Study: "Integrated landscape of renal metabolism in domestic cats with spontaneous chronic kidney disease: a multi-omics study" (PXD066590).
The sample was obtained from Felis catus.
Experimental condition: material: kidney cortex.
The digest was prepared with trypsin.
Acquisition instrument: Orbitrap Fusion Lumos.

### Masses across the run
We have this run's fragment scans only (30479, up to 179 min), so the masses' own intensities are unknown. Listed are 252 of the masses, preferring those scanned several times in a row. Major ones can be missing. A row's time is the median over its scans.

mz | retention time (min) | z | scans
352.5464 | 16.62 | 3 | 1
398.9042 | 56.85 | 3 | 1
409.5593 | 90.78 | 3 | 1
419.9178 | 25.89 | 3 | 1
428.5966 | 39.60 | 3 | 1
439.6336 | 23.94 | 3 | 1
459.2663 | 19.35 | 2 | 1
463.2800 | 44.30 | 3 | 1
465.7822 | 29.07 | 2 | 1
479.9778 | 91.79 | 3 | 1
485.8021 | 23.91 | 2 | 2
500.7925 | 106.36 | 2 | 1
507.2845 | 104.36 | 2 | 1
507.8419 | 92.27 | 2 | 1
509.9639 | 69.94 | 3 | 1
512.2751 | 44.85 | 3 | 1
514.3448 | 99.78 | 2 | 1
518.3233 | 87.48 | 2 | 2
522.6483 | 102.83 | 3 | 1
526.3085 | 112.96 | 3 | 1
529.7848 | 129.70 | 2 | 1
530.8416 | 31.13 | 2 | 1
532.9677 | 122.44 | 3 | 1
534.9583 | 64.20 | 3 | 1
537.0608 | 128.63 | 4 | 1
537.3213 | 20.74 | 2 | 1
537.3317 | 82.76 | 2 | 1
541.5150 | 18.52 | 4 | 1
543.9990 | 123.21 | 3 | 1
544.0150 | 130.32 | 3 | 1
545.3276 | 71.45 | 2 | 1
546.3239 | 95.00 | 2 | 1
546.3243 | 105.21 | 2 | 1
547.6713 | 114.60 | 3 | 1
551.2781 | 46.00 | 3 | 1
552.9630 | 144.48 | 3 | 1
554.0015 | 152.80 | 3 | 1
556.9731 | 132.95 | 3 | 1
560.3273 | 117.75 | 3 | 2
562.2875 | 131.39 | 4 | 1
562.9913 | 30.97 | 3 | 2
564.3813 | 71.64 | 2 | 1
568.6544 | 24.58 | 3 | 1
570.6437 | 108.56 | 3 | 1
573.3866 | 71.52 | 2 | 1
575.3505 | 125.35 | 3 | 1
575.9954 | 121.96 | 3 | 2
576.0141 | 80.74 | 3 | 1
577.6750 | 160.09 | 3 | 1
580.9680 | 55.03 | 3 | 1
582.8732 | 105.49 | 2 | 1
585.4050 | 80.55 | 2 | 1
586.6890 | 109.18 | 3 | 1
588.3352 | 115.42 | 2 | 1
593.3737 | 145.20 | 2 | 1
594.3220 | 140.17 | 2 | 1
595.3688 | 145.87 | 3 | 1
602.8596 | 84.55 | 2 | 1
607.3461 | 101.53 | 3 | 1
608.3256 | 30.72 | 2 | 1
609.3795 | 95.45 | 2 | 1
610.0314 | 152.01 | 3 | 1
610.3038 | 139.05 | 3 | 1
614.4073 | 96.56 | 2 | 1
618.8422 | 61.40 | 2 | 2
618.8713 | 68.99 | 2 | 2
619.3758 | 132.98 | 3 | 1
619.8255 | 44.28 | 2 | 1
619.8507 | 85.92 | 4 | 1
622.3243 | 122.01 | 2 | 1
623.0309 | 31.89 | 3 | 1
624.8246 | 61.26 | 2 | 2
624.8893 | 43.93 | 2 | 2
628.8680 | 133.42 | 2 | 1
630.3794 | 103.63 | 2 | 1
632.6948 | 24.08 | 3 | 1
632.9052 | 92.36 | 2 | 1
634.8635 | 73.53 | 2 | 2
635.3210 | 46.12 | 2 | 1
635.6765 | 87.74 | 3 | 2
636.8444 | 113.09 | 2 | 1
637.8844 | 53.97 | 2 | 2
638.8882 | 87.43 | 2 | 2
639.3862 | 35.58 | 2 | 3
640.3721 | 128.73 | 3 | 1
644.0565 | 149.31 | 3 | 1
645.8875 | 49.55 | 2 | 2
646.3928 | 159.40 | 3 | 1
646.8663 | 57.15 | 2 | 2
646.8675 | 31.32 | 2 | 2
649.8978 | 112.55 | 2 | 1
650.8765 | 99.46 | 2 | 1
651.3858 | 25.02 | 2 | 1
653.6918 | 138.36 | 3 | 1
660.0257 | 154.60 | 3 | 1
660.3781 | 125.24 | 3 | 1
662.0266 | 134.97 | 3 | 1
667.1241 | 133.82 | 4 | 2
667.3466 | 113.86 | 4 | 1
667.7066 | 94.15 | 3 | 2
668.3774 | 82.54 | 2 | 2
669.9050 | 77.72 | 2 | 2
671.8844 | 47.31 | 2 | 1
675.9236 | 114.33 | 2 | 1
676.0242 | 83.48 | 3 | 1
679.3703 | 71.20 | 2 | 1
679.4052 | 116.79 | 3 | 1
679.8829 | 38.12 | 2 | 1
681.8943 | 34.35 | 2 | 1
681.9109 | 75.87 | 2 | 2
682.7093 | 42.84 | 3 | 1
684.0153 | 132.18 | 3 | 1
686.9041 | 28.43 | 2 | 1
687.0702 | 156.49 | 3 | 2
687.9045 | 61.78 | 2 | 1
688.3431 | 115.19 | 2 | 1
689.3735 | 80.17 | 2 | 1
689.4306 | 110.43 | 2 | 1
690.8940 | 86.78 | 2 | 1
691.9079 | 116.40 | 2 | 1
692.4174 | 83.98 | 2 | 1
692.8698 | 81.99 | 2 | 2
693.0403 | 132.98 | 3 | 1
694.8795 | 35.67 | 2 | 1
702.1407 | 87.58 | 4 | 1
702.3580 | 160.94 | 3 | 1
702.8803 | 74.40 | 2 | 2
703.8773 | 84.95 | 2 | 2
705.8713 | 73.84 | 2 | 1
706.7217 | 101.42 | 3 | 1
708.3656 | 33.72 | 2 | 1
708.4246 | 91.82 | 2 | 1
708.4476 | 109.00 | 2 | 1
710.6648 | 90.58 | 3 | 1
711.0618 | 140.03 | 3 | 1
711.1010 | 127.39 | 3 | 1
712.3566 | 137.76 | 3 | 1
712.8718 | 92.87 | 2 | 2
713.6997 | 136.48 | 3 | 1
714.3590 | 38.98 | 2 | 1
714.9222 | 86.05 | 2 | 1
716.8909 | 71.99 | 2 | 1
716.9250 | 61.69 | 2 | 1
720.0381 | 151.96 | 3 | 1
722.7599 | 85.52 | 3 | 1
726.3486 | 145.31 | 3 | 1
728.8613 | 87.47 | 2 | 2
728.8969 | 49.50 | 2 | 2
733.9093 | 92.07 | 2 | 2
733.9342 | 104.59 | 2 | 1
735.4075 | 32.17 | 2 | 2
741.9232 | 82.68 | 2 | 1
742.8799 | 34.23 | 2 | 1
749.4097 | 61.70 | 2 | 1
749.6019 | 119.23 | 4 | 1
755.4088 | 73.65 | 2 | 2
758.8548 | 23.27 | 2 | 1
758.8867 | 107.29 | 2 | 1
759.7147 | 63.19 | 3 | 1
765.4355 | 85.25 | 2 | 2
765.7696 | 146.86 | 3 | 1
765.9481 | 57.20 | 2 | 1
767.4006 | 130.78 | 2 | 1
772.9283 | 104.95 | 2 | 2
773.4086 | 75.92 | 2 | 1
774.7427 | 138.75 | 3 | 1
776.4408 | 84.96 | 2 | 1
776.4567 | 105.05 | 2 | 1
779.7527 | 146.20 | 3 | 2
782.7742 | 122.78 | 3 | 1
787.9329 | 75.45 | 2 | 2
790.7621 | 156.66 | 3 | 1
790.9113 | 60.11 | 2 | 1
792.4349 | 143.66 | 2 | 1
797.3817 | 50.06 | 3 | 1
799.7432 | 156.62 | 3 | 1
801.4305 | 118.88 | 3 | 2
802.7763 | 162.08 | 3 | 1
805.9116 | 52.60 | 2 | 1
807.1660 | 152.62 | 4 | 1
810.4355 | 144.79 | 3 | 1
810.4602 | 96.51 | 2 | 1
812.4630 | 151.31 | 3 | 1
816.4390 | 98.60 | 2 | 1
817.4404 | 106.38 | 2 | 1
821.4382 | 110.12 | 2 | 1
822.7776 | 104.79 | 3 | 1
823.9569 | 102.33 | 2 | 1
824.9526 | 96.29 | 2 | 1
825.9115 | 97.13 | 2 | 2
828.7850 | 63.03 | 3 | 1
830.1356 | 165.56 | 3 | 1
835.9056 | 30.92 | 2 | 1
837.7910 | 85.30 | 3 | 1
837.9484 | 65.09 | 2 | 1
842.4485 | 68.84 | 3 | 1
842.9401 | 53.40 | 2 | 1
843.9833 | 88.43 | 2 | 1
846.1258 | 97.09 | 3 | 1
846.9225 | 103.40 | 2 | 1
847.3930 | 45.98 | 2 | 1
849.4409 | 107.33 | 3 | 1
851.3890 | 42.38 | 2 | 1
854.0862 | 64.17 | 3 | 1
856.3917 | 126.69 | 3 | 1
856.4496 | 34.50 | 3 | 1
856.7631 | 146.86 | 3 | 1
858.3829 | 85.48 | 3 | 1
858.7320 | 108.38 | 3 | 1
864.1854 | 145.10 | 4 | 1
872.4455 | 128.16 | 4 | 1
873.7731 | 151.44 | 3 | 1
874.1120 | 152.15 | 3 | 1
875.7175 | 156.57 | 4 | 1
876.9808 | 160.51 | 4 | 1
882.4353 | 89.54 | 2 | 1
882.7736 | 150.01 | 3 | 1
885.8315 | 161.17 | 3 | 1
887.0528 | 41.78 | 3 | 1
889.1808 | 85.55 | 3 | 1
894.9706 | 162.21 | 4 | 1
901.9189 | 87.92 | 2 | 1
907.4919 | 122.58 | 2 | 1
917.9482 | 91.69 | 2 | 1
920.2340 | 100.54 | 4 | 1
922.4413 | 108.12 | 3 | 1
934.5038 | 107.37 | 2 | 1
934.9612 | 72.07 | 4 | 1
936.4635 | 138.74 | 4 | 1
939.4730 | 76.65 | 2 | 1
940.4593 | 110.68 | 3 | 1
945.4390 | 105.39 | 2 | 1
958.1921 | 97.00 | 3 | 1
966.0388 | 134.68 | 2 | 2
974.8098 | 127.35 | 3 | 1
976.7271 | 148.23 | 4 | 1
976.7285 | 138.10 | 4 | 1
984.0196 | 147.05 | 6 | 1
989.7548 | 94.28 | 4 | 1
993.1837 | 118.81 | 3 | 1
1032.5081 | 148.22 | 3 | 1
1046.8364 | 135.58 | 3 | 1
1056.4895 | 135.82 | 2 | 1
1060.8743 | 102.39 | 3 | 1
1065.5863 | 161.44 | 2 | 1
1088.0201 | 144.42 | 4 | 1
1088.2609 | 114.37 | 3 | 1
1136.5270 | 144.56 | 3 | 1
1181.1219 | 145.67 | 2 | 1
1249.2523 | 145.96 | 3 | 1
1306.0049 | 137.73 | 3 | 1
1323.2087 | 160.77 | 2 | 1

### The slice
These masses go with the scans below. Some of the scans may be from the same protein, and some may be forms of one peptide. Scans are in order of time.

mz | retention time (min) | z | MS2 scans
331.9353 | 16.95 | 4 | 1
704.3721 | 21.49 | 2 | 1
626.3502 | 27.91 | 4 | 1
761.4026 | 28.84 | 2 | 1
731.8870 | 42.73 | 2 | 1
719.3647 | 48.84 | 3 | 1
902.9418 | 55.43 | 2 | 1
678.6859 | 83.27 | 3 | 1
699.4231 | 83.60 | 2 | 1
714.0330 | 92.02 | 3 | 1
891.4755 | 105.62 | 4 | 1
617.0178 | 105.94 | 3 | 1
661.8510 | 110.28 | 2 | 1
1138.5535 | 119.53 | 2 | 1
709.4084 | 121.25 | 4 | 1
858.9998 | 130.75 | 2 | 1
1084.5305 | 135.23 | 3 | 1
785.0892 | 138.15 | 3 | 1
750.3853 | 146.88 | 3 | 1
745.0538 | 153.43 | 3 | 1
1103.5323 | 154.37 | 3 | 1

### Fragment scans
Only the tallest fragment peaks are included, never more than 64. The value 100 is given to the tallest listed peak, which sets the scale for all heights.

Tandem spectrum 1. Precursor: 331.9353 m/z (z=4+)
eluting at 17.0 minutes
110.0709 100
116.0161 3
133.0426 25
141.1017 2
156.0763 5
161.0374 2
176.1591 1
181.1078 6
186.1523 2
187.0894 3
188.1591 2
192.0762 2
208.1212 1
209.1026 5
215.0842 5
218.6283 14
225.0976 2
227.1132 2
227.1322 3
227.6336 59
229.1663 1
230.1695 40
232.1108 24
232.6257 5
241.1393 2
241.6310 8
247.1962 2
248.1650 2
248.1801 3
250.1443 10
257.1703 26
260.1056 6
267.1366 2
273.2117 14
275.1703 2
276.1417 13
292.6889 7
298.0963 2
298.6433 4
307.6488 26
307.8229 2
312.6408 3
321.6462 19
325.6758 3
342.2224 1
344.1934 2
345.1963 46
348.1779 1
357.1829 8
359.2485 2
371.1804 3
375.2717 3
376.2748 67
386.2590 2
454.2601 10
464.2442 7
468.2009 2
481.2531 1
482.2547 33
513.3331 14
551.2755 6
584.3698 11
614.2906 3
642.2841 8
Proposed peptide: [TMT6plex]-DHC[Carbamidomethyl]VAHK[TMT6plex]
Confidence in the match: high
From: Cytochrome b-c1 complex subunit 6 (A0ABI8A8H2)
Identified fragments:
| m/z | ion |
|---|---|
| 110.0709 | immonium H |
| 133.0426 | immonium C(cam) |
| 181.1078 | internal AH-CO |
| 209.1026 | internal AH |
| 230.1695 | intact tag |
| 232.1108 | internal C[Carbamidomethyl]V-CO |
| 232.6257 | b2-H2O++ |
| 241.6310 | b2++ |
| 257.1703 | y2++ |
| 260.1056 | internal C[Carbamidomethyl]V |
| 292.6889 | y3++ |
| 298.0963 | internal HC[Carbamidomethyl] |
| 312.6408 | b3-H2O++ |
| 321.6462 | b3++ |
| 342.2224 | y4++ |
| 345.1963 | b1+ |
| 359.2485 | y1-NH3+ |
| 371.1804 | b4++ |
| 376.2748 | y1+ |
| 454.2601 | a2+ |
| 464.2442 | b2-H2O+ |
| 468.2009 | internal HC[Carbamidomethyl]VA |
| 482.2547 | b2+ |
| 513.3331 | y2+ |
| 584.3698 | y3+ |
| 614.2906 | a3+ |
| 642.2841 | b3+ |

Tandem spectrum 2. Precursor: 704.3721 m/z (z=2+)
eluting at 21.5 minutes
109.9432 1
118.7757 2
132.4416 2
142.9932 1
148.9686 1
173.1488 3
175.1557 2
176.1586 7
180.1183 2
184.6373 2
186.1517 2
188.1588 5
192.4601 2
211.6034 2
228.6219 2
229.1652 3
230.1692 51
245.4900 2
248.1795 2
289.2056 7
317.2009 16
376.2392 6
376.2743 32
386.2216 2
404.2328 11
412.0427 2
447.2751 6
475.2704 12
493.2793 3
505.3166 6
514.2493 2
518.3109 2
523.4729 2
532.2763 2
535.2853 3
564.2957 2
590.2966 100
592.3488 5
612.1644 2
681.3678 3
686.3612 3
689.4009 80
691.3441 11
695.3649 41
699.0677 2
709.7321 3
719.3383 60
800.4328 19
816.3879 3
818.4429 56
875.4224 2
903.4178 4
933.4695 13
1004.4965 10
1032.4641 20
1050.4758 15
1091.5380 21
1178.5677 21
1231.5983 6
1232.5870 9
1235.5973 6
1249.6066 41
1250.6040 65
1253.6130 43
Proposed peptide: [TMT6plex]-SSADEPSEK[TMT6plex]
Confidence in the match: high
From: Fructose-1,6-bisphosphatase 1 (FBP1, A0ABI7WF20)
Identified fragments:
| m/z | ion |
|---|---|
| 230.1692 | intact tag |
| 289.2056 | a1+ |
| 317.2009 | b1+ |
| 376.2392 | a2+ |
| 376.2743 | y1+ |
| 386.2216 | b2-H2O+ |
| 404.2328 | b2+ |
| 447.2751 | a3+ |
| 475.2704 | b3+ |
| 505.3166 | y2+ |
| 590.2966 | b4+ |
| 592.3488 | y3+ |
| 689.4009 | y4+ |
| 691.3441 | a5+ |
| 695.3649 | precursor-H2O++ |
| 719.3383 | b5+ |
| 800.4328 | y5-H2O+ |
| 816.3879 | b6+ |
| 818.4429 | y5+ |
| 875.4224 | a7+ |
| 903.4178 | b7+ |
| 933.4695 | y6+ |
| 1032.4641 | b8+ |
| 1091.5380 | y8+ |

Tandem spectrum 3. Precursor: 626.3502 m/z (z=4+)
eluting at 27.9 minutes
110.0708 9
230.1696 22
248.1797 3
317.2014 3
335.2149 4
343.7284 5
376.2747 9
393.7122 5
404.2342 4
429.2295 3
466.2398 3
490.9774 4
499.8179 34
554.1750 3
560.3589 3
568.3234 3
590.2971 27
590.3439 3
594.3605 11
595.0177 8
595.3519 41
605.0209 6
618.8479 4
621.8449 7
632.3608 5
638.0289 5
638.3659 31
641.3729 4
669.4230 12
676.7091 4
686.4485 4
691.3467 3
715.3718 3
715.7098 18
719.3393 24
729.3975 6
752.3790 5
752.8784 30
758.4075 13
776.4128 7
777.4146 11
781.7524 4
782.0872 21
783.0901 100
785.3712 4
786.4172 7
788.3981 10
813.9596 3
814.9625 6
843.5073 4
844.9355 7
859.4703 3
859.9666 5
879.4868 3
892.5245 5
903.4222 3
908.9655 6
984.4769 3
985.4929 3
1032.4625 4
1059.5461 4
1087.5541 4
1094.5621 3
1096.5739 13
Relative to scan 2, this peptide measures about 1094.64 Da heavier. Recurring here: scan 2's b1+, b2+, b4+, b5+, b7+, b8+ and y1+.
Proposed peptide: [TMT6plex]-SSADEPSEK[TMT6plex]DALQPGRK[TMT6plex]
Confidence in the match: high
From: Fructose-1,6-bisphosphatase 1 (FBP1, A0ABI7WF20)
Identified fragments:
| m/z | ion |
|---|---|
| 230.1696 | intact tag |
| 317.2014 | b1+ |
| 335.2149 | y4-NH3++ |
| 343.7284 | y4++ |
| 376.2747 | y1+ |
| 404.2342 | b2+ |
| 490.9774 | y9+++ |
| 499.8179 | y7++ |
| 590.2971 | b4+ |
| 595.3519 | y12+++ |
| 621.8449 | precursor-H2O++++ |
| 638.3659 | y13+++ |
| 669.4230 | y4-NH3+ |
| 676.7091 | y14+++ |
| 686.4485 | y4+ |
| 691.3467 | a5+ |
| 719.3393 | b5+ |
| 729.3975 | y16+++ |
| 752.8784 | b10++ |
| 786.4172 | internal PSEK[TMT6plex]D |
| 788.3981 | b11++ |
| 844.9355 | b12++ |
| 892.5245 | y12++ |
| 903.4222 | b7+ |
| 908.9655 | b13++ |
| 1032.4625 | b8+ |

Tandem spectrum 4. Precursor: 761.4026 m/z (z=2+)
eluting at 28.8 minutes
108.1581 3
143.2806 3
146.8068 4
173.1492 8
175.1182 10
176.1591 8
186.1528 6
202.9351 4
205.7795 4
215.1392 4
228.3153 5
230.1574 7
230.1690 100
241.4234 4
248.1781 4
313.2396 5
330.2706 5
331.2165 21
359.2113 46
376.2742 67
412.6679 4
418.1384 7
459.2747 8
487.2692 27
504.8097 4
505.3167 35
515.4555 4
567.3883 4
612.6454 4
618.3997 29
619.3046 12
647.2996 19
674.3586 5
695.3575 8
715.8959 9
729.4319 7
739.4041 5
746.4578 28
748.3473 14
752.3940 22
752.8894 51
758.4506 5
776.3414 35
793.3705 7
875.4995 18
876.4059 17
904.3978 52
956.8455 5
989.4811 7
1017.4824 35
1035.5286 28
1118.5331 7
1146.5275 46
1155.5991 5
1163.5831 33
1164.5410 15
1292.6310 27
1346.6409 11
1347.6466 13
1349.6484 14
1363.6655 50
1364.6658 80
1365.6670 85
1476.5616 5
Proposed peptide: [TMT6plex]-EQC[Carbamidomethyl]EQLEK[TMT6plex]
Confidence in the match: high
From: Cytochrome b-c1 complex subunit 6 (A0ABI8A8H2)
Identified fragments:
| m/z | ion |
|---|---|
| 230.1690 | intact tag |
| 331.2165 | a1+ |
| 359.2113 | b1+ |
| 376.2742 | y1+ |
| 418.1384 | internal QC[Carbamidomethyl]E |
| 459.2747 | a2+ |
| 487.2692 | b2+ |
| 505.3167 | y2+ |
| 618.3997 | y3+ |
| 619.3046 | a3+ |
| 647.2996 | b3+ |
| 729.4319 | y4-NH3+ |
| 746.4578 | y4+ |
| 748.3473 | a4+ |
| 752.3940 | precursor-H2O++ |
| 752.8894 | precursor-NH3++ |
| 776.3414 | b4+ |
| 875.4995 | y5+ |
| 876.4059 | a5+ |
| 904.3978 | b5+ |
| 1017.4824 | b6+ |
| 1035.5286 | y6+ |
| 1118.5331 | a7+ |
| 1146.5275 | b7+ |
| 1163.5831 | y7+ |

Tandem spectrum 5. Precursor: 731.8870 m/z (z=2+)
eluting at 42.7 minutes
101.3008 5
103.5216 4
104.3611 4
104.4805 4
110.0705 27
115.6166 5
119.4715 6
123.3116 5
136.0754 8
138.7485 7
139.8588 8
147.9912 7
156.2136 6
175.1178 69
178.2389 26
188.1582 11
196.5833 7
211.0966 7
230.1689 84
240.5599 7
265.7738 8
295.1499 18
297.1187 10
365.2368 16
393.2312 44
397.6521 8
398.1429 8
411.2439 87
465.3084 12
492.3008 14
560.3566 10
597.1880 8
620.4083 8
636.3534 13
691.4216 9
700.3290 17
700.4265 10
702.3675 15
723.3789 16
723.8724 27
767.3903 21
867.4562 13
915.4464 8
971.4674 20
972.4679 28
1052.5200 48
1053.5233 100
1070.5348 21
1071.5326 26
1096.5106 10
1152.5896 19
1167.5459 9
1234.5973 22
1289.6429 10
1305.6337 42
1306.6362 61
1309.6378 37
Proposed peptide: [TMT6plex]-YVGSMVADVHR
Confidence in the match: high
From: Fructose-1,6-bisphosphatase 1 (FBP1, A0ABI7WF20)
Identified fragments:
| m/z | ion |
|---|---|
| 110.0705 | immonium H |
| 136.0754 | immonium Y |
| 175.1178 | y1+ |
| 230.1689 | intact tag |
| 295.1499 | y2-NH3+ |
| 365.2368 | a1+ |
| 393.2312 | b1+ |
| 411.2439 | y3+ |
| 492.3008 | b2+ |
| 636.3534 | b4+ |
| 767.3903 | b5+ |
| 971.4674 | y9+ |
| 1052.5200 | b8+ |
| 1070.5348 | y10+ |
| 1071.5326 | y10+ M+1 |

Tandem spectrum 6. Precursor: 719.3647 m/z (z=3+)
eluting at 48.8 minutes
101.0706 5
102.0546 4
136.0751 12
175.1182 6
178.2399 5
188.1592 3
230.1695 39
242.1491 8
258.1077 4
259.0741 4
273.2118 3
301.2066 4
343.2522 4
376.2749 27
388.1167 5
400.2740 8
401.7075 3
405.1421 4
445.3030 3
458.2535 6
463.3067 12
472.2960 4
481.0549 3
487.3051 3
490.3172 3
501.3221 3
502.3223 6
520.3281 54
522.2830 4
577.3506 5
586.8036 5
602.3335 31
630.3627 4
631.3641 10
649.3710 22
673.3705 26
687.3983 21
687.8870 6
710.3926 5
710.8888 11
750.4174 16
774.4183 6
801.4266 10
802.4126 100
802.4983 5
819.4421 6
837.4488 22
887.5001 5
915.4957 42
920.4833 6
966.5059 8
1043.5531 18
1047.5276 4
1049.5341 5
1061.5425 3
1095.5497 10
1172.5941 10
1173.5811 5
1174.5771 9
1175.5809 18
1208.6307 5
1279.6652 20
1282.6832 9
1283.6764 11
Proposed peptide: [TMT6plex]-AVSDAELQEM[Oxidation]STEGSK[TMT6plex]
Confidence in the match: high
From: Clusterin (CLU, A0ABI7ZKA1)
Identified fragments:
| m/z | ion |
|---|---|
| 101.0706 | immonium Q |
| 102.0546 | immonium E |
| 230.1695 | intact tag |
| 242.1491 | internal LQ |
| 258.1077 | internal QE |
| 273.2118 | a1+ |
| 301.2066 | b1+ |
| 376.2749 | y1+ |
| 400.2740 | b2+ |
| 405.1421 | internal QEM[Oxidation] |
| 463.3067 | y2+ |
| 487.3051 | b3+ |
| 502.3223 | y3-H2O+ |
| 520.3281 | y3+ |
| 602.3335 | b4+ |
| 631.3641 | y4-H2O+ |
| 649.3710 | y4+ |
| 673.3705 | b5+ |
| 750.4174 | y5+ |
| 774.4183 | a6+ |
| 802.4126 | b6+ |
| 819.4421 | y6-H2O+ |
| 837.4488 | y6+ |
| 887.5001 | a7+ |
| 915.4957 | b7+ |
| 920.4833 | y7-CH4SO+ |
| 1043.5531 | b8+ |
| 1049.5341 | y8-CH4SO+ |
| 1172.5941 | b9+ |

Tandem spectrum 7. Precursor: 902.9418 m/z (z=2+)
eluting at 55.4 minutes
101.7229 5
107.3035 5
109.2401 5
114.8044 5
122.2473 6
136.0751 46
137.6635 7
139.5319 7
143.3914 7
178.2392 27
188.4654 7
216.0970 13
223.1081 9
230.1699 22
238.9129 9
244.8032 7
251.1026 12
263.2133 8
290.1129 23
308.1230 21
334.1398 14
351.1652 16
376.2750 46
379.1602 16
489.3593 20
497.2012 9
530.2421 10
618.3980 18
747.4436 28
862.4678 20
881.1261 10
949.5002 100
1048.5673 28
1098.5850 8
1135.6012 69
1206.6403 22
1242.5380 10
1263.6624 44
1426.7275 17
Proposed peptide: YSGAYGASVSDEELK[TMT6plex]
Confidence in the match: high
From: Coiled-coil-helix-coiled-coil-helix domain containing 3 (CHCHD3, A0ABI7WKS1)
Identified fragments:
| m/z | ion |
|---|---|
| 136.0751 | immonium Y |
| 216.0970 | internal SGA |
| 223.1081 | a2+ |
| 230.1699 | intact tag |
| 251.1026 | b2+ |
| 290.1129 | b3-H2O+ |
| 308.1230 | b3+ |
| 351.1652 | a4+ |
| 376.2750 | y1+ |
| 379.1602 | b4+ |
| 489.3593 | y2+ |
| 618.3980 | y3+ |
| 747.4436 | y4+ |
| 862.4678 | y5+ |
| 949.5002 | y6+ |
| 1048.5673 | y7+ |
| 1135.6012 | y8+ |
| 1206.6403 | y9+ |
| 1263.6624 | y10+ |
| 1426.7275 | y11+ |

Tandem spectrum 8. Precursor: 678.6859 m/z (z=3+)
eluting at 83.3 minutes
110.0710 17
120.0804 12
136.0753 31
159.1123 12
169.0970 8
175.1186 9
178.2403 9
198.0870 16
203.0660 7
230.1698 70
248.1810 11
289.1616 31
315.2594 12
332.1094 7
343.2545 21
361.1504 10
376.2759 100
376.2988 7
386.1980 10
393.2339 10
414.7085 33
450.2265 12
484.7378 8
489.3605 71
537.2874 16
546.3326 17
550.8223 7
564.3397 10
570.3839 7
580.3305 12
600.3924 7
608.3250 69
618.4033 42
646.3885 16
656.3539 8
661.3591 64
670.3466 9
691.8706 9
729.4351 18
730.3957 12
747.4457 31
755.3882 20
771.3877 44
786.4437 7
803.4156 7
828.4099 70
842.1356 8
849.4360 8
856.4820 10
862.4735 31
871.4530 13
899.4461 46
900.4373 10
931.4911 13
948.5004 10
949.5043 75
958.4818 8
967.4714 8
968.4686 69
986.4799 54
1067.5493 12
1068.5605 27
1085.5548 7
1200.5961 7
Relative to scan 7, this peptide measures about 229.17 Da heavier. Recurring here: that scan's y1+, y2+, y3+, y4+, y5+ and y6+. Shifted by that mass: that scan's b3+ to 537.2874, b4+ to 608.3250.
Proposed peptide: [TMT6plex]-YSGAYGASVSDEELK[TMT6plex]
Confidence in the match: high
From: Coiled-coil-helix-coiled-coil-helix domain containing 3 (CHCHD3, A0ABI7WKS1)
Identified fragments:
| m/z | ion |
|---|---|
| 136.0753 | immonium Y |
| 203.0660 | internal SD |
| 230.1698 | intact tag |
| 332.1094 | internal SDE |
| 376.2759 | y1+ |
| 393.2339 | b1+ |
| 489.3605 | y2+ |
| 537.2874 | b3+ |
| 580.3305 | a4+ |
| 600.3924 | y3-H2O+ |
| 608.3250 | b4+ |
| 618.4033 | y3+ |
| 729.4351 | y4-H2O+ |
| 747.4457 | y4+ |
| 771.3877 | b5+ |
| 828.4099 | b6+ |
| 862.4735 | y5+ |
| 871.4530 | a7+ |
| 899.4461 | b7+ |
| 931.4911 | y6-H2O+ |
| 949.5043 | y6+ |
| 958.4818 | a8+ |
| 968.4686 | b8-H2O+ |
| 986.4799 | b8+ |
| 1085.5548 | b9+ |

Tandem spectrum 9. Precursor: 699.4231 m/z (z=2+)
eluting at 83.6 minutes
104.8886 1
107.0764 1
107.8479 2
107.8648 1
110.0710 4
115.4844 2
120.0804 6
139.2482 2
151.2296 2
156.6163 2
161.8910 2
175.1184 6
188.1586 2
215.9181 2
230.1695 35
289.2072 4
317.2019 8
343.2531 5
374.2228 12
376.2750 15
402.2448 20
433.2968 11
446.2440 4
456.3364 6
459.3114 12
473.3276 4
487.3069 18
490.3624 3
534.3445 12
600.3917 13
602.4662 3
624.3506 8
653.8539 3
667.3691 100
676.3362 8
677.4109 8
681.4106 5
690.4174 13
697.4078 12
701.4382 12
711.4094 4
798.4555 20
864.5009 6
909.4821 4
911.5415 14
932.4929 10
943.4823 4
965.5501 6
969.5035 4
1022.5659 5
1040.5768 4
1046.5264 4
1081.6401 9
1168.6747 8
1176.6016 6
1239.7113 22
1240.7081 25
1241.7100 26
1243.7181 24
Proposed peptide: [TMT6plex]-SGLLTYTGK[TMT6plex]
Confidence in the match: high
From: NADH-cytochrome b5 reductase (CYB5R1, A0ABI7XJ57)
Identified fragments:
| m/z | ion |
|---|---|
| 230.1695 | intact tag |
| 289.2072 | a1+ |
| 317.2019 | b1+ |
| 374.2228 | b2+ |
| 376.2750 | y1+ |
| 433.2968 | y2+ |
| 459.3114 | a3+ |
| 487.3069 | b3+ |
| 534.3445 | y3+ |
| 600.3917 | b4+ |
| 690.4174 | precursor-H2O++ |
| 697.4078 | y4+ |
| 701.4382 | b5+ |
| 798.4555 | y5+ |
| 864.5009 | b6+ |
| 911.5415 | y6+ |
| 965.5501 | b7+ |
| 1022.5659 | b8+ |
| 1081.6401 | y8+ |

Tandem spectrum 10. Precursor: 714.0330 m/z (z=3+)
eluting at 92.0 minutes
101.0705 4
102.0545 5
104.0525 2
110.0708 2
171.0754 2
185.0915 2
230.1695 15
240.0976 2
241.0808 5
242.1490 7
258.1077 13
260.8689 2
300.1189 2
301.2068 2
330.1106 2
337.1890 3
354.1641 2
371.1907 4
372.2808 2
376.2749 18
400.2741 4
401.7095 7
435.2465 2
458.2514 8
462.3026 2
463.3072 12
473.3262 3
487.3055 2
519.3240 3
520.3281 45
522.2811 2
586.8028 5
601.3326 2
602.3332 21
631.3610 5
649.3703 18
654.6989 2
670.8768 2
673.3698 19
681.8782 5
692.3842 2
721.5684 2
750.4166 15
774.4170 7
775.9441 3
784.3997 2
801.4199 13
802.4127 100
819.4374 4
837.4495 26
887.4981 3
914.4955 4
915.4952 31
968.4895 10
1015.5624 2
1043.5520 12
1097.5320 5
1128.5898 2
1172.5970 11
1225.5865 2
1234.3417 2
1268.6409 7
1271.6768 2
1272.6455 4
Against scan 6, the neutral mass is about 16.00 Da lighter. Recurring here: scan 6's b8+, b9+, y1+, y2+, y3+, y4+, y5+ and y6+.
Proposed peptide: [TMT6plex]-AVSDAELQEMSTEGSK[TMT6plex]
Confidence in the match: high
From: Clusterin (CLU, A0ABI7ZKA1)
Identified fragments:
| m/z | ion |
|---|---|
| 101.0705 | immonium Q |
| 102.0545 | immonium E |
| 104.0525 | immonium M |
| 230.1695 | intact tag |
| 240.0976 | internal QE-H2O |
| 242.1490 | internal LQ |
| 258.1077 | internal QE |
| 301.2068 | b1+ |
| 371.1907 | internal ELQ |
| 372.2808 | a2+ |
| 376.2749 | y1+ |
| 400.2741 | b2+ |
| 463.3072 | y2+ |
| 487.3055 | b3+ |
| 520.3281 | y3+ |
| 602.3332 | b4+ |
| 631.3610 | y4-H2O+ |
| 649.3703 | y4+ |
| 673.3698 | b5+ |
| 750.4166 | y5+ |
| 774.4170 | a6+ |
| 784.3997 | b6-H2O+ |
| 802.4127 | b6+ |
| 819.4374 | y6-H2O+ |
| 837.4495 | y6+ |
| 887.4981 | a7+ |
| 915.4952 | b7+ |
| 968.4895 | y7+ |
| 1015.5624 | a8+ |
| 1043.5520 | b8+ |
| 1097.5320 | y8+ |
| 1172.5970 | b9+ |
| 1225.5865 | y9+ |

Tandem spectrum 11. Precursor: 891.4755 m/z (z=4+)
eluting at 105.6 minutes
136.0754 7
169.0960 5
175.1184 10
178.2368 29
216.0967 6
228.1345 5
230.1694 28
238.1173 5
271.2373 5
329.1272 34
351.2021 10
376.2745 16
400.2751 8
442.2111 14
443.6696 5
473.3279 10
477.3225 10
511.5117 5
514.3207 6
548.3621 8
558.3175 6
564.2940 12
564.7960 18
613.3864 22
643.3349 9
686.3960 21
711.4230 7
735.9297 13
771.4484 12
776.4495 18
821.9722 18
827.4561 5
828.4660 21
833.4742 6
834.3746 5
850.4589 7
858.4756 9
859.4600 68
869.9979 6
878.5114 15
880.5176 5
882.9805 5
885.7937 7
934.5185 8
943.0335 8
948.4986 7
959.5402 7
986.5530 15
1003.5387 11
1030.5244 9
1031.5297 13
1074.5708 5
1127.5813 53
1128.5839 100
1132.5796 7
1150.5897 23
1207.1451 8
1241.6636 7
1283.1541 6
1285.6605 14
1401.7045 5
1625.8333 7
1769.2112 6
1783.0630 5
Proposed peptide: [TMT6plex]-AVNVYGTSEPSQESELTAVGEK[TMT6plex]PEEPK[TMT6plex]
Confidence in the match: high
From: Myosin light chain kinase, smooth muscle (MYLK, A0ABI7XTJ0)
Identified fragments:
| m/z | ion |
|---|---|
| 136.0754 | immonium Y |
| 228.1345 | internal AVG |
| 230.1694 | intact tag |
| 376.2745 | y1+ |
| 400.2751 | b2+ |
| 473.3279 | y2+ |
| 514.3207 | b3+ |
| 613.3864 | b4+ |
| 686.3960 | y8++ |
| 735.9297 | y9++ |
| 771.4484 | y10++ |
| 776.4495 | b5+ |
| 821.9722 | y11++ |
| 828.4660 | y5+ |
| 833.4742 | b6+ |
| 869.9979 | y12-NH3++ |
| 878.5114 | y12++ |
| 934.5185 | b7+ |
| 943.0335 | y13++ |
| 986.5530 | y14++ |
| 1003.5387 | b8-H2O+ |
| 1132.5796 | b9-H2O+ |
| 1150.5897 | b9+ |
| 1207.1451 | y18++ |

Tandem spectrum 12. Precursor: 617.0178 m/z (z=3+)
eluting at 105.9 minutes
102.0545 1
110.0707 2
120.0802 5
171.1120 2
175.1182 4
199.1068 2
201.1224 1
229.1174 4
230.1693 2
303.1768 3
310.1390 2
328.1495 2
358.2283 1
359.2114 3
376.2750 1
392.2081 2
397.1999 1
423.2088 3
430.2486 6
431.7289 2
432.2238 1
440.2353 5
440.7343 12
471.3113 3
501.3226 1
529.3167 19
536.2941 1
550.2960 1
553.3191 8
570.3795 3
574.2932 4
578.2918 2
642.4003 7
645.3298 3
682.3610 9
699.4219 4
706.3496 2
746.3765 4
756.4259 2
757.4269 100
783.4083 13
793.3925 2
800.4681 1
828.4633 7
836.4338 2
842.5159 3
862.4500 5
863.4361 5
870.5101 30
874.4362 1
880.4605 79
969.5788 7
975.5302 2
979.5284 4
Proposed peptide: [TMT6plex]-EAVLDIVPTEIHQR
Confidence in the match: high
From: Fructose-1,6-bisphosphatase 1 (FBP1, A0ABI7WF20)
Identified fragments:
| m/z | ion |
|---|---|
| 102.0545 | immonium E |
| 110.0707 | immonium H |
| 171.1120 | internal AV |
| 175.1182 | y1+ |
| 199.1068 | internal PT |
| 201.1224 | internal LD-CO |
| 229.1174 | internal LD |
| 230.1693 | intact tag |
| 303.1768 | y2+ |
| 310.1390 | internal PTE-H2O |
| 328.1495 | internal PTE |
| 359.2114 | b1+ |
| 392.2081 | y6++ |
| 423.2088 | y3-NH3+ |
| 430.2486 | b2+ |
| 431.7289 | y7-H2O++ |
| 432.2238 | y7-NH3++ |
| 440.2353 | y3+ |
| 440.7343 | y7++ |
| 501.3226 | a3+ |
| 529.3167 | b3+ |
| 536.2941 | y4-NH3+ |
| 553.3191 | y4+ |
| 578.2918 | internal PTEIH |
| 642.4003 | b4+ |
| 682.3610 | y5+ |
| 706.3496 | internal PTEIHQ |
| 757.4269 | b5+ |
| 783.4083 | y6+ |
| 842.5159 | a6+ |
| 862.4500 | y7-H2O+ |
| 863.4361 | y7-NH3+ |
| 870.5101 | b6+ |
| 880.4605 | y7+ |
| 969.5788 | b7+ |
| 979.5284 | y8+ |
Probably co-isolated: [TMT6plex]-QLVEEFQTAGGVGER (3+), giving b2+ 471.3113, b3+ 570.3795, y6+ 574.2932, y7+ 645.3298, b4+ 699.4219, y8+ 746.3765, b5+ 828.4633, y9+ 874.4362, b6+ 975.5302

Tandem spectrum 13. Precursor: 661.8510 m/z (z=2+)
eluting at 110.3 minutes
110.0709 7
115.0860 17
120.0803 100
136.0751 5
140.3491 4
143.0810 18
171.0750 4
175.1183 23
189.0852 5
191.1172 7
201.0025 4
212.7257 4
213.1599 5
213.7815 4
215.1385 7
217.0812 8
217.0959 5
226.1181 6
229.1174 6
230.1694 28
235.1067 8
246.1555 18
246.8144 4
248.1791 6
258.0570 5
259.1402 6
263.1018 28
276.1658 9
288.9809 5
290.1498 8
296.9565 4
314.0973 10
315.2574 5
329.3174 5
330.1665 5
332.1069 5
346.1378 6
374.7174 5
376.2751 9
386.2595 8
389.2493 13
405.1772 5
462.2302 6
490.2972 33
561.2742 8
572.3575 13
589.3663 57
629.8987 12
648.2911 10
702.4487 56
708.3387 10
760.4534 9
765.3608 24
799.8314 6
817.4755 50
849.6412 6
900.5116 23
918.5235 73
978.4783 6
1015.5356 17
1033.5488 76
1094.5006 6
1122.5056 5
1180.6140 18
Proposed peptide: AAFDTDIVTLTR
Confidence in the match: high
From: Fructose-1,6-bisphosphatase 1 (FBP1, A0ABI7WF20)
Identified fragments:
| m/z | ion |
|---|---|
| 115.0860 | a2+ |
| 120.0803 | immonium F |
| 143.0810 | b2+ |
| 175.1183 | y1+ |
| 189.0852 | internal DT-CO |
| 213.1599 | internal IV |
| 215.1385 | internal TL |
| 217.0812 | internal DT |
| 229.1174 | internal DI |
| 235.1067 | internal FD-CO |
| 259.1402 | y2-NH3+ |
| 263.1018 | internal FD |
| 276.1658 | y2+ |
| 290.1498 | b3+ |
| 314.0973 | internal DTD-H2O |
| 330.1665 | internal TDI |
| 332.1069 | internal DTD |
| 389.2493 | y3+ |
| 405.1772 | b4+ |
| 490.2972 | y4+ |
| 589.3663 | y5+ |
| 702.4487 | y6+ |
| 817.4755 | y7+ |
| 900.5116 | y8-H2O+ |
| 918.5235 | y8+ |
| 1015.5356 | y9-H2O+ |
| 1033.5488 | y9+ |
| 1180.6140 | y10+ |

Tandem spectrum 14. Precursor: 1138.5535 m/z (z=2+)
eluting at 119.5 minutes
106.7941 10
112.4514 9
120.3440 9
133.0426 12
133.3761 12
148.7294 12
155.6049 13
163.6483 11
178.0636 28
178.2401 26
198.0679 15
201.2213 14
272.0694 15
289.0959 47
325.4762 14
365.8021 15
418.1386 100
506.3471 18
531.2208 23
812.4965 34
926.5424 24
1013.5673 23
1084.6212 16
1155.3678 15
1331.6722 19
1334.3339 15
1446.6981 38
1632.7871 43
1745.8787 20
Proposed peptide: C[Carbamidomethyl]QEILSVDC[Carbamidomethyl]SASNPSQVLLR
Confidence in the match: high
From: Clusterin (CLU, A0ABI7ZKA1)
Identified fragments:
| m/z | ion |
|---|---|
| 133.0426 | a1+ |
| 272.0694 | b2-NH3+ |
| 289.0959 | b2+ |
| 418.1386 | b3+ |
| 531.2208 | b4+ |
| 812.4965 | y7+ |
| 926.5424 | y8+ |
| 1013.5673 | y9+ |
| 1331.6722 | y12+ |
| 1446.6981 | y13+ |
| 1632.7871 | y15+ |
| 1745.8787 | y16+ |

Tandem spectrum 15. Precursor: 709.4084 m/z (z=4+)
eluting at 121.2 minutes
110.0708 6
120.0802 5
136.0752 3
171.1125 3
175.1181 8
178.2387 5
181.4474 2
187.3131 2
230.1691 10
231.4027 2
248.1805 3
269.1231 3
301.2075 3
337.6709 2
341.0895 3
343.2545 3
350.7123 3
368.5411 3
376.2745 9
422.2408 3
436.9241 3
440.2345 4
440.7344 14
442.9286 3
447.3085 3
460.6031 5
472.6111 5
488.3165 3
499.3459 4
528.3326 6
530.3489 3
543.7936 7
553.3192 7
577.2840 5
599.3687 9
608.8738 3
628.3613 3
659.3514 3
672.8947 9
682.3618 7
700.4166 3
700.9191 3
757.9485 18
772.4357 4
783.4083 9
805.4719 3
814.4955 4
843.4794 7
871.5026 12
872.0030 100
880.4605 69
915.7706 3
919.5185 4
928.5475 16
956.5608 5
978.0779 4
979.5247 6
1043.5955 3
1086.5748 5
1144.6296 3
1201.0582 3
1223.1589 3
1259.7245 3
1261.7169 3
Against scan 12, the neutral mass is about 985.57 Da heavier. Shared peaks include that scan's y1+, y3+, y4+, y5+, y6+, y7+, y7++ and y8+.
Proposed peptide: [TMT6plex]-AGGLATTGK[TMT6plex]EAVLDIVPTEIHQR
Confidence in the match: high
From: Fructose-1,6-bisphosphatase 1 (FBP1, A0ABI7WF20)
Identified fragments:
| m/z | ion |
|---|---|
| 110.0708 | immonium H |
| 171.1125 | internal GL |
| 175.1181 | y1+ |
| 230.1691 | intact tag |
| 301.2075 | b1+ |
| 440.2345 | y3+ |
| 440.7344 | y7++ |
| 528.3326 | b4+ |
| 553.3192 | y4+ |
| 599.3687 | b5+ |
| 672.8947 | b10++ |
| 682.3618 | y5+ |
| 700.4166 | b6+ |
| 757.9485 | b12++ |
| 783.4083 | y6+ |
| 814.4955 | b13++ |
| 872.0030 | b14++ |
| 880.4605 | y7+ |
| 928.5475 | b15++ |
| 978.0779 | b16++ |
| 979.5247 | y8+ |

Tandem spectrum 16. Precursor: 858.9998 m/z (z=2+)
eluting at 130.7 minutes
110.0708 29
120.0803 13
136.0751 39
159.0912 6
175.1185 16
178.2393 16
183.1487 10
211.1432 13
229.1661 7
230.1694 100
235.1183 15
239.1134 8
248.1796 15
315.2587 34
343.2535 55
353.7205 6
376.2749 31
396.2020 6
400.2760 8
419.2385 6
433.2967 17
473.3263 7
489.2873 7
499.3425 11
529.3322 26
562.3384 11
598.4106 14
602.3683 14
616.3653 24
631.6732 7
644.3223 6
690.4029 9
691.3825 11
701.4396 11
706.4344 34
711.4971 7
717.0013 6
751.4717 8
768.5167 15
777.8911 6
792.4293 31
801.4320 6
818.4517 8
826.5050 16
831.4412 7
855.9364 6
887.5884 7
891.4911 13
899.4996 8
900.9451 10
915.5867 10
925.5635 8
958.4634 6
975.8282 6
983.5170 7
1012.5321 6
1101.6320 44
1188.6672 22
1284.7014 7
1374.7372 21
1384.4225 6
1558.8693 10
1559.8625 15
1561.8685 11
Proposed peptide: [TMT6plex]-IWSPLVTEEGK[TMT6plex]
Confidence in the match: high
From: PDZ and LIM domain 1 (PDLIM1, A0ABI7XWP8)
Identified fragments:
| m/z | ion |
|---|---|
| 159.0912 | immonium W |
| 230.1694 | intact tag |
| 315.2587 | a1+ |
| 343.2535 | b1+ |
| 376.2749 | y1+ |
| 433.2967 | y2+ |
| 529.3322 | b2+ |
| 562.3384 | y3+ |
| 616.3653 | b3+ |
| 691.3825 | y4+ |
| 792.4293 | y5+ |
| 826.5050 | b5+ |
| 891.4911 | y6+ |
| 925.5635 | b6+ |
| 1101.6320 | y8+ |
| 1188.6672 | y9+ |
| 1284.7014 | b9+ |
| 1374.7372 | y10+ |

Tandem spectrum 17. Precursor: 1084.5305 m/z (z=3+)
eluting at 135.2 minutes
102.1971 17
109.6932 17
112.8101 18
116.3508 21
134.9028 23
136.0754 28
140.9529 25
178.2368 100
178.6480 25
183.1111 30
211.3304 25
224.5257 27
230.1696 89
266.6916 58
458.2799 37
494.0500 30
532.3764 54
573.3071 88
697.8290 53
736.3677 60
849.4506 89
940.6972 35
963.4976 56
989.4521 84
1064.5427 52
Proposed peptide: [TMT6plex]-LDDYLNTPLPEEIDANTC[Carbamidomethyl]GDEDK[TMT6plex]R
Confidence in the match: fairly high
From: Chloride intracellular channel protein (CLIC5, A0ABI7Z8C3)
Identified fragments:
| m/z | ion |
|---|---|
| 136.0754 | immonium Y |
| 230.1696 | intact tag |
| 266.6916 | y2++ |
| 458.2799 | b2+ |
| 532.3764 | y2+ |
| 573.3071 | b3+ |
| 697.8290 | y10++ |
| 736.3677 | b4+ |
| 849.4506 | b5+ |
| 963.4976 | b6+ |
| 989.4521 | y15++ |
| 1064.5427 | b7+ |

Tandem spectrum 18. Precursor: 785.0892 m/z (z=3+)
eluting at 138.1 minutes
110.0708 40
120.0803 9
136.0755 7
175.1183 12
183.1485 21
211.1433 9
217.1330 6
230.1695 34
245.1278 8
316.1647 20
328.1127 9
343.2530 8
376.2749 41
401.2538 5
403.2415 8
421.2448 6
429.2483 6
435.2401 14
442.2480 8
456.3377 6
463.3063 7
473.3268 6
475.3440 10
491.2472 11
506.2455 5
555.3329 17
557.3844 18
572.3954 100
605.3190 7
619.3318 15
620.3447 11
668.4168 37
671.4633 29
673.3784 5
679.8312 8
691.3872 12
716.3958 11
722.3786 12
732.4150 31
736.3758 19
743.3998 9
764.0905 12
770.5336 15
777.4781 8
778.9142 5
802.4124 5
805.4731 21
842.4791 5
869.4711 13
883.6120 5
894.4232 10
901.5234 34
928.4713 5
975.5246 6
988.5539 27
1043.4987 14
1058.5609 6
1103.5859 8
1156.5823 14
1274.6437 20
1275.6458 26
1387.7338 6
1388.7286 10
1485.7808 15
Proposed peptide: [TMT6plex]-M[Oxidation]ELLHPLGNDSPIAGFLQR
Confidence in the match: high
From: VOC domain-containing protein (MCEE, A0ABI7X4Y2)
Identified fragments:
| m/z | ion |
|---|---|
| 110.0708 | immonium H |
| 120.0803 | immonium F |
| 175.1183 | y1+ |
| 230.1695 | intact tag |
| 435.2401 | b5++ |
| 442.2480 | b2-CH4SO+ |
| 506.2455 | b2+ |
| 555.3329 | b3-CH4SO+ |
| 619.3318 | b3+ |
| 620.3447 | y5+ |
| 668.4168 | b4-CH4SO+ |
| 691.3872 | y6+ |
| 732.4150 | b4+ |
| 802.4124 | y15-H2O++ |
| 805.4731 | b5-CH4SO+ |
| 869.4711 | b5+ |
| 901.5234 | y8+ |
| 988.5539 | y9+ |
| 1103.5859 | y10+ |
| 1274.6437 | y12+ |
| 1275.6458 | y12+ M+1 |
| 1387.7338 | y13+ |
| 1388.7286 | b11-CH4SO+ |
| 1485.7808 | b12-CH4SO+ |

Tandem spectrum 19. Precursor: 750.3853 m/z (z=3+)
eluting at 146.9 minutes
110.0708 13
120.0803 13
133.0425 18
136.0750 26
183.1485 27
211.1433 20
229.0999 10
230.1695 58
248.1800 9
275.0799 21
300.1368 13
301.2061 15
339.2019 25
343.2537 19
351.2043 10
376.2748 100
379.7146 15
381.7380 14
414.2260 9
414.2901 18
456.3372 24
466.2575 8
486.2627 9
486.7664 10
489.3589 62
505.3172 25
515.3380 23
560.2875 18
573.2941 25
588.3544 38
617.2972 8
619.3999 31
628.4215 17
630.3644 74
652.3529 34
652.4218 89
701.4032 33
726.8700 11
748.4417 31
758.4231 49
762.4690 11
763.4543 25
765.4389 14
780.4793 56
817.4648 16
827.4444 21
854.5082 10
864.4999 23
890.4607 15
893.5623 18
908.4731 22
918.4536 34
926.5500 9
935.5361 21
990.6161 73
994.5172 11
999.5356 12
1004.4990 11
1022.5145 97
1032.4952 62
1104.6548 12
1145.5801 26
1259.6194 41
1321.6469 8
Proposed peptide: [TMT6plex]-LLYEC[Carbamidomethyl]NPMAYIM[Oxidation]EK[TMT6plex]
Confidence in the match: high
From: Fructose-1,6-bisphosphatase 1 (FBP1, A0ABI7WF20)
Identified fragments:
| m/z | ion |
|---|---|
| 133.0425 | immonium C(cam) |
| 136.0750 | immonium Y |
| 230.1695 | intact tag |
| 300.1368 | internal PMA |
| 343.2537 | b1+ |
| 376.2748 | y1+ |
| 456.3372 | b2+ |
| 505.3172 | y2+ |
| 588.3544 | y3-CH4SO+ |
| 619.3999 | b3+ |
| 652.3529 | y3+ |
| 748.4417 | b4+ |
| 765.4389 | y4+ |
| 864.4999 | y5-CH4SO+ |
| 890.4607 | b5-H2O+ |
| 908.4731 | b5+ |
| 935.5361 | y6-CH4SO+ |
| 994.5172 | a6+ |
| 999.5356 | y6+ |
| 1004.4990 | b6-H2O+ |
| 1022.5145 | b6+ |
| 1321.6469 | b9+ |
Probably co-isolated: [TMT6plex]-ALTDAGC[Carbamidomethyl]NLNPLQYIK[TMT6plex] (3+), giving b2+ 414.2901, y2+ 489.3589, b3+ 515.3380, b4+ 630.3644, y3+ 652.4218, b5+ 701.4032, b6+ 758.4231, y4+ 780.4793, y5+ 893.5623, b7+ 918.4536, y6+ 990.6161, b8+ 1032.4952, y7+ 1104.6548, b9+ 1145.5801, b10+ 1259.6194

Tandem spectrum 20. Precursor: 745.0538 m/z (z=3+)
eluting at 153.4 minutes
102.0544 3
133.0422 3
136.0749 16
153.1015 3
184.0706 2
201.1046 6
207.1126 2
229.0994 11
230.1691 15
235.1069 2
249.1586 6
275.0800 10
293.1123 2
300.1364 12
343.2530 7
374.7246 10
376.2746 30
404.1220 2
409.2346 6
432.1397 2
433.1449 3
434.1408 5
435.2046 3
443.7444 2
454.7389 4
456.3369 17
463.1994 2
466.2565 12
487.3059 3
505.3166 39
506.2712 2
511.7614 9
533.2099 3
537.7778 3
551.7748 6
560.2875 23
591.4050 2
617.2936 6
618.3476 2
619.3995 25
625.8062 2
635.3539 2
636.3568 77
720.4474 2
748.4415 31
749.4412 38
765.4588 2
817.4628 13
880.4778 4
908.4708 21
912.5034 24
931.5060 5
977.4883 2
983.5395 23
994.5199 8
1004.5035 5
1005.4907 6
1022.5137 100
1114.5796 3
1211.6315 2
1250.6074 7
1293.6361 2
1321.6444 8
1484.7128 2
Compared with scan 19, this peptide measures about 15.99 Da lighter. The peaks in common include that scan's b2+, b3+, b4+, b5+, b6+, b9+, y1+ and y2+. Moved by the same mass: scan 19's y3+ to 636.3568, y4+ to 749.4412, y6+ to 983.5395.
Proposed peptide: [TMT6plex]-LLYEC[Carbamidomethyl]NPMAYIMEK[TMT6plex]
Confidence in the match: high
From: Fructose-1,6-bisphosphatase 1 (FBP1, A0ABI7WF20)
Identified fragments:
| m/z | ion |
|---|---|
| 102.0544 | immonium E |
| 133.0422 | immonium C(cam) |
| 136.0749 | immonium Y |
| 201.1046 | internal PM-CO |
| 207.1126 | internal AY-CO |
| 229.0994 | internal PM |
| 230.1691 | intact tag |
| 235.1069 | internal AY |
| 275.0800 | internal C[Carbamidomethyl]N |
| 293.1123 | internal YE |
| 300.1364 | internal PMA |
| 343.2530 | b1+ |
| 376.2746 | y1+ |
| 404.1220 | internal EC[Carbamidomethyl]N |
| 456.3369 | b2+ |
| 463.1994 | internal PMAY |
| 487.3059 | y2-H2O+ |
| 505.3166 | y2+ |
| 591.4050 | a3+ |
| 618.3476 | y3-H2O+ |
| 619.3995 | b3+ |
| 636.3568 | y3+ |
| 720.4474 | a4+ |
| 748.4415 | b4+ |
| 749.4412 | y4+ |
| 880.4778 | a5+ |
| 908.4708 | b5+ |
| 912.5034 | y5+ |
| 983.5395 | y6+ |
| 994.5199 | a6+ |
| 1004.5035 | b6-H2O+ |
| 1005.4907 | b6-NH3+ |
| 1022.5137 | b6+ |
| 1114.5796 | y7+ |
| 1211.6315 | y8+ |
| 1250.6074 | b8+ |
| 1321.6444 | b9+ |
| 1484.7128 | b10+ |

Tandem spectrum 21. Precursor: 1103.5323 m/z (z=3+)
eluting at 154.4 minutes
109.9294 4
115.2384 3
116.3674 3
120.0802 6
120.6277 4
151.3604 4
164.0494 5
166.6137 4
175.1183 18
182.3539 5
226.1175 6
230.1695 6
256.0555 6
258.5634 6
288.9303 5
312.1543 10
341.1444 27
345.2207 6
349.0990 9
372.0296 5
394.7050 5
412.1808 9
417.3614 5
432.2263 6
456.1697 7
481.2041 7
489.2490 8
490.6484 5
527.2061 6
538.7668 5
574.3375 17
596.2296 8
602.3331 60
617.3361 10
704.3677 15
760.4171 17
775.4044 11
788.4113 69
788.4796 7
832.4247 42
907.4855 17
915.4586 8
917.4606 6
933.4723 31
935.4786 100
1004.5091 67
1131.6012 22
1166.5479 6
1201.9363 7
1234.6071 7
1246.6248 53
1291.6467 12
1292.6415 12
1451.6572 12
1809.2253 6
Proposed peptide: [TMT6plex]-DSGLWFPVDPGADASLC[Carbamidomethyl]GMVATGASGTNAVR
Confidence in the match: high
From: D-lactate dehydrogenase (cytochrome) (LDHD, A0ABI7W2A6)
Identified fragments:
| m/z | ion |
|---|---|
| 120.0802 | immonium F |
| 175.1183 | y1+ |
| 226.1175 | internal PGA |
| 230.1695 | intact tag |
| 312.1543 | internal PVD |
| 341.1444 | internal DPGA |
| 345.2207 | y3+ |
| 349.0990 | internal C[Carbamidomethyl]GM |
| 412.1808 | internal PGADA |
| 432.2263 | b2+ |
| 489.2490 | b3+ |
| 574.3375 | a4+ |
| 602.3331 | b4+ |
| 617.3361 | y6+ |
| 704.3677 | y7+ |
| 760.4171 | a5+ |
| 775.4044 | y8+ |
| 788.4113 | b5+ |
| 832.4247 | y9+ |
| 907.4855 | a6+ |
| 915.4586 | y10-H2O+ |
| 917.4606 | b6-H2O+ |
| 933.4723 | y10+ |
| 935.4786 | b6+ |
| 1004.5091 | y11+ |
| 1131.6012 | b8+ |
| 1234.6071 | y13+ |
| 1246.6248 | b9+ |
| 1291.6467 | y14+ |
| 1292.6415 | y14+ M+1 |
| 1451.6572 | y15+ |

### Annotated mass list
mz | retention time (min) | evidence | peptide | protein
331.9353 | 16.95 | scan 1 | [TMT6plex]-DHC[Carbamidomethyl]VAHK[TMT6plex] | Cytochrome b-c1 complex subunit 6 (A0ABI8A8H2)
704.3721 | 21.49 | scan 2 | [TMT6plex]-SSADEPSEK[TMT6plex] | FBP1
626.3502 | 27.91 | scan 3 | [TMT6plex]-SSADEPSEK[TMT6plex]DALQPGRK[TMT6plex] | FBP1
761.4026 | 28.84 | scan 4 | [TMT6plex]-EQC[Carbamidomethyl]EQLEK[TMT6plex] | Cytochrome b-c1 complex subunit 6 (A0ABI8A8H2)
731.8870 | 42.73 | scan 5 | [TMT6plex]-YVGSMVADVHR | FBP1
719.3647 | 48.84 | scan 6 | [TMT6plex]-AVSDAELQEM[Oxidation]STEGSK[TMT6plex] | CLU
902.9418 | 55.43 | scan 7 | YSGAYGASVSDEELK[TMT6plex] | CHCHD3
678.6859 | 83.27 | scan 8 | [TMT6plex]-YSGAYGASVSDEELK[TMT6plex] | CHCHD3
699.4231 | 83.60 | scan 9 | [TMT6plex]-SGLLTYTGK[TMT6plex] | CYB5R1
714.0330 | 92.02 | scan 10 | [TMT6plex]-AVSDAELQEMSTEGSK[TMT6plex] | CLU
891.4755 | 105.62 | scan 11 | [TMT6plex]-AVNVYGTSEPSQESELTAVGEK[TMT6plex]PEEPK[TMT6plex] | MYLK
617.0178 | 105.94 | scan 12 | [TMT6plex]-EAVLDIVPTEIHQR | FBP1
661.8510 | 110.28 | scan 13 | AAFDTDIVTLTR | FBP1
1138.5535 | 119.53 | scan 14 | C[Carbamidomethyl]QEILSVDC[Carbamidomethyl]SASNPSQVLLR | CLU
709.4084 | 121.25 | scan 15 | [TMT6plex]-AGGLATTGK[TMT6plex]EAVLDIVPTEIHQR | FBP1
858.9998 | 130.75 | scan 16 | [TMT6plex]-IWSPLVTEEGK[TMT6plex] | PDLIM1
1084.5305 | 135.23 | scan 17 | [TMT6plex]-LDDYLNTPLPEEIDANTC[Carbamidomethyl]GDEDK[TMT6plex]R | CLIC5
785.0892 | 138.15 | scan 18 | [TMT6plex]-M[Oxidation]ELLHPLGNDSPIAGFLQR | MCEE
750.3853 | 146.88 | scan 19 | [TMT6plex]-LLYEC[Carbamidomethyl]NPMAYIM[Oxidation]EK[TMT6plex] | FBP1
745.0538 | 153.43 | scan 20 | [TMT6plex]-LLYEC[Carbamidomethyl]NPMAYIMEK[TMT6plex] | FBP1
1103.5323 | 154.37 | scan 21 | [TMT6plex]-DSGLWFPVDPGADASLC[Carbamidomethyl]GMVATGASGTNAVR | LDHD

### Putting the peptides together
- Scans 1 and 4: 2 peptides of Cytochrome b-c1 complex subunit 6 (A0ABI8A8H2). These scans cover residues 26-33 and 70-76 of its 82 residues.
- Scans 2, 3, 5, 12, 13, 15, 19 and 20: 7 peptides of Fructose-1,6-bisphosphatase 1 (FBP1, A0ABI7WF20). These scans cover residues 5-16, 143-159, 245-255 and 278-314 of its 338 residues.
- Scans 6, 10 and 14: 2 peptides of Clusterin (CLU, A0ABI7ZKA1). These scans cover residues 35-50 and 314-333 of its 458 residues.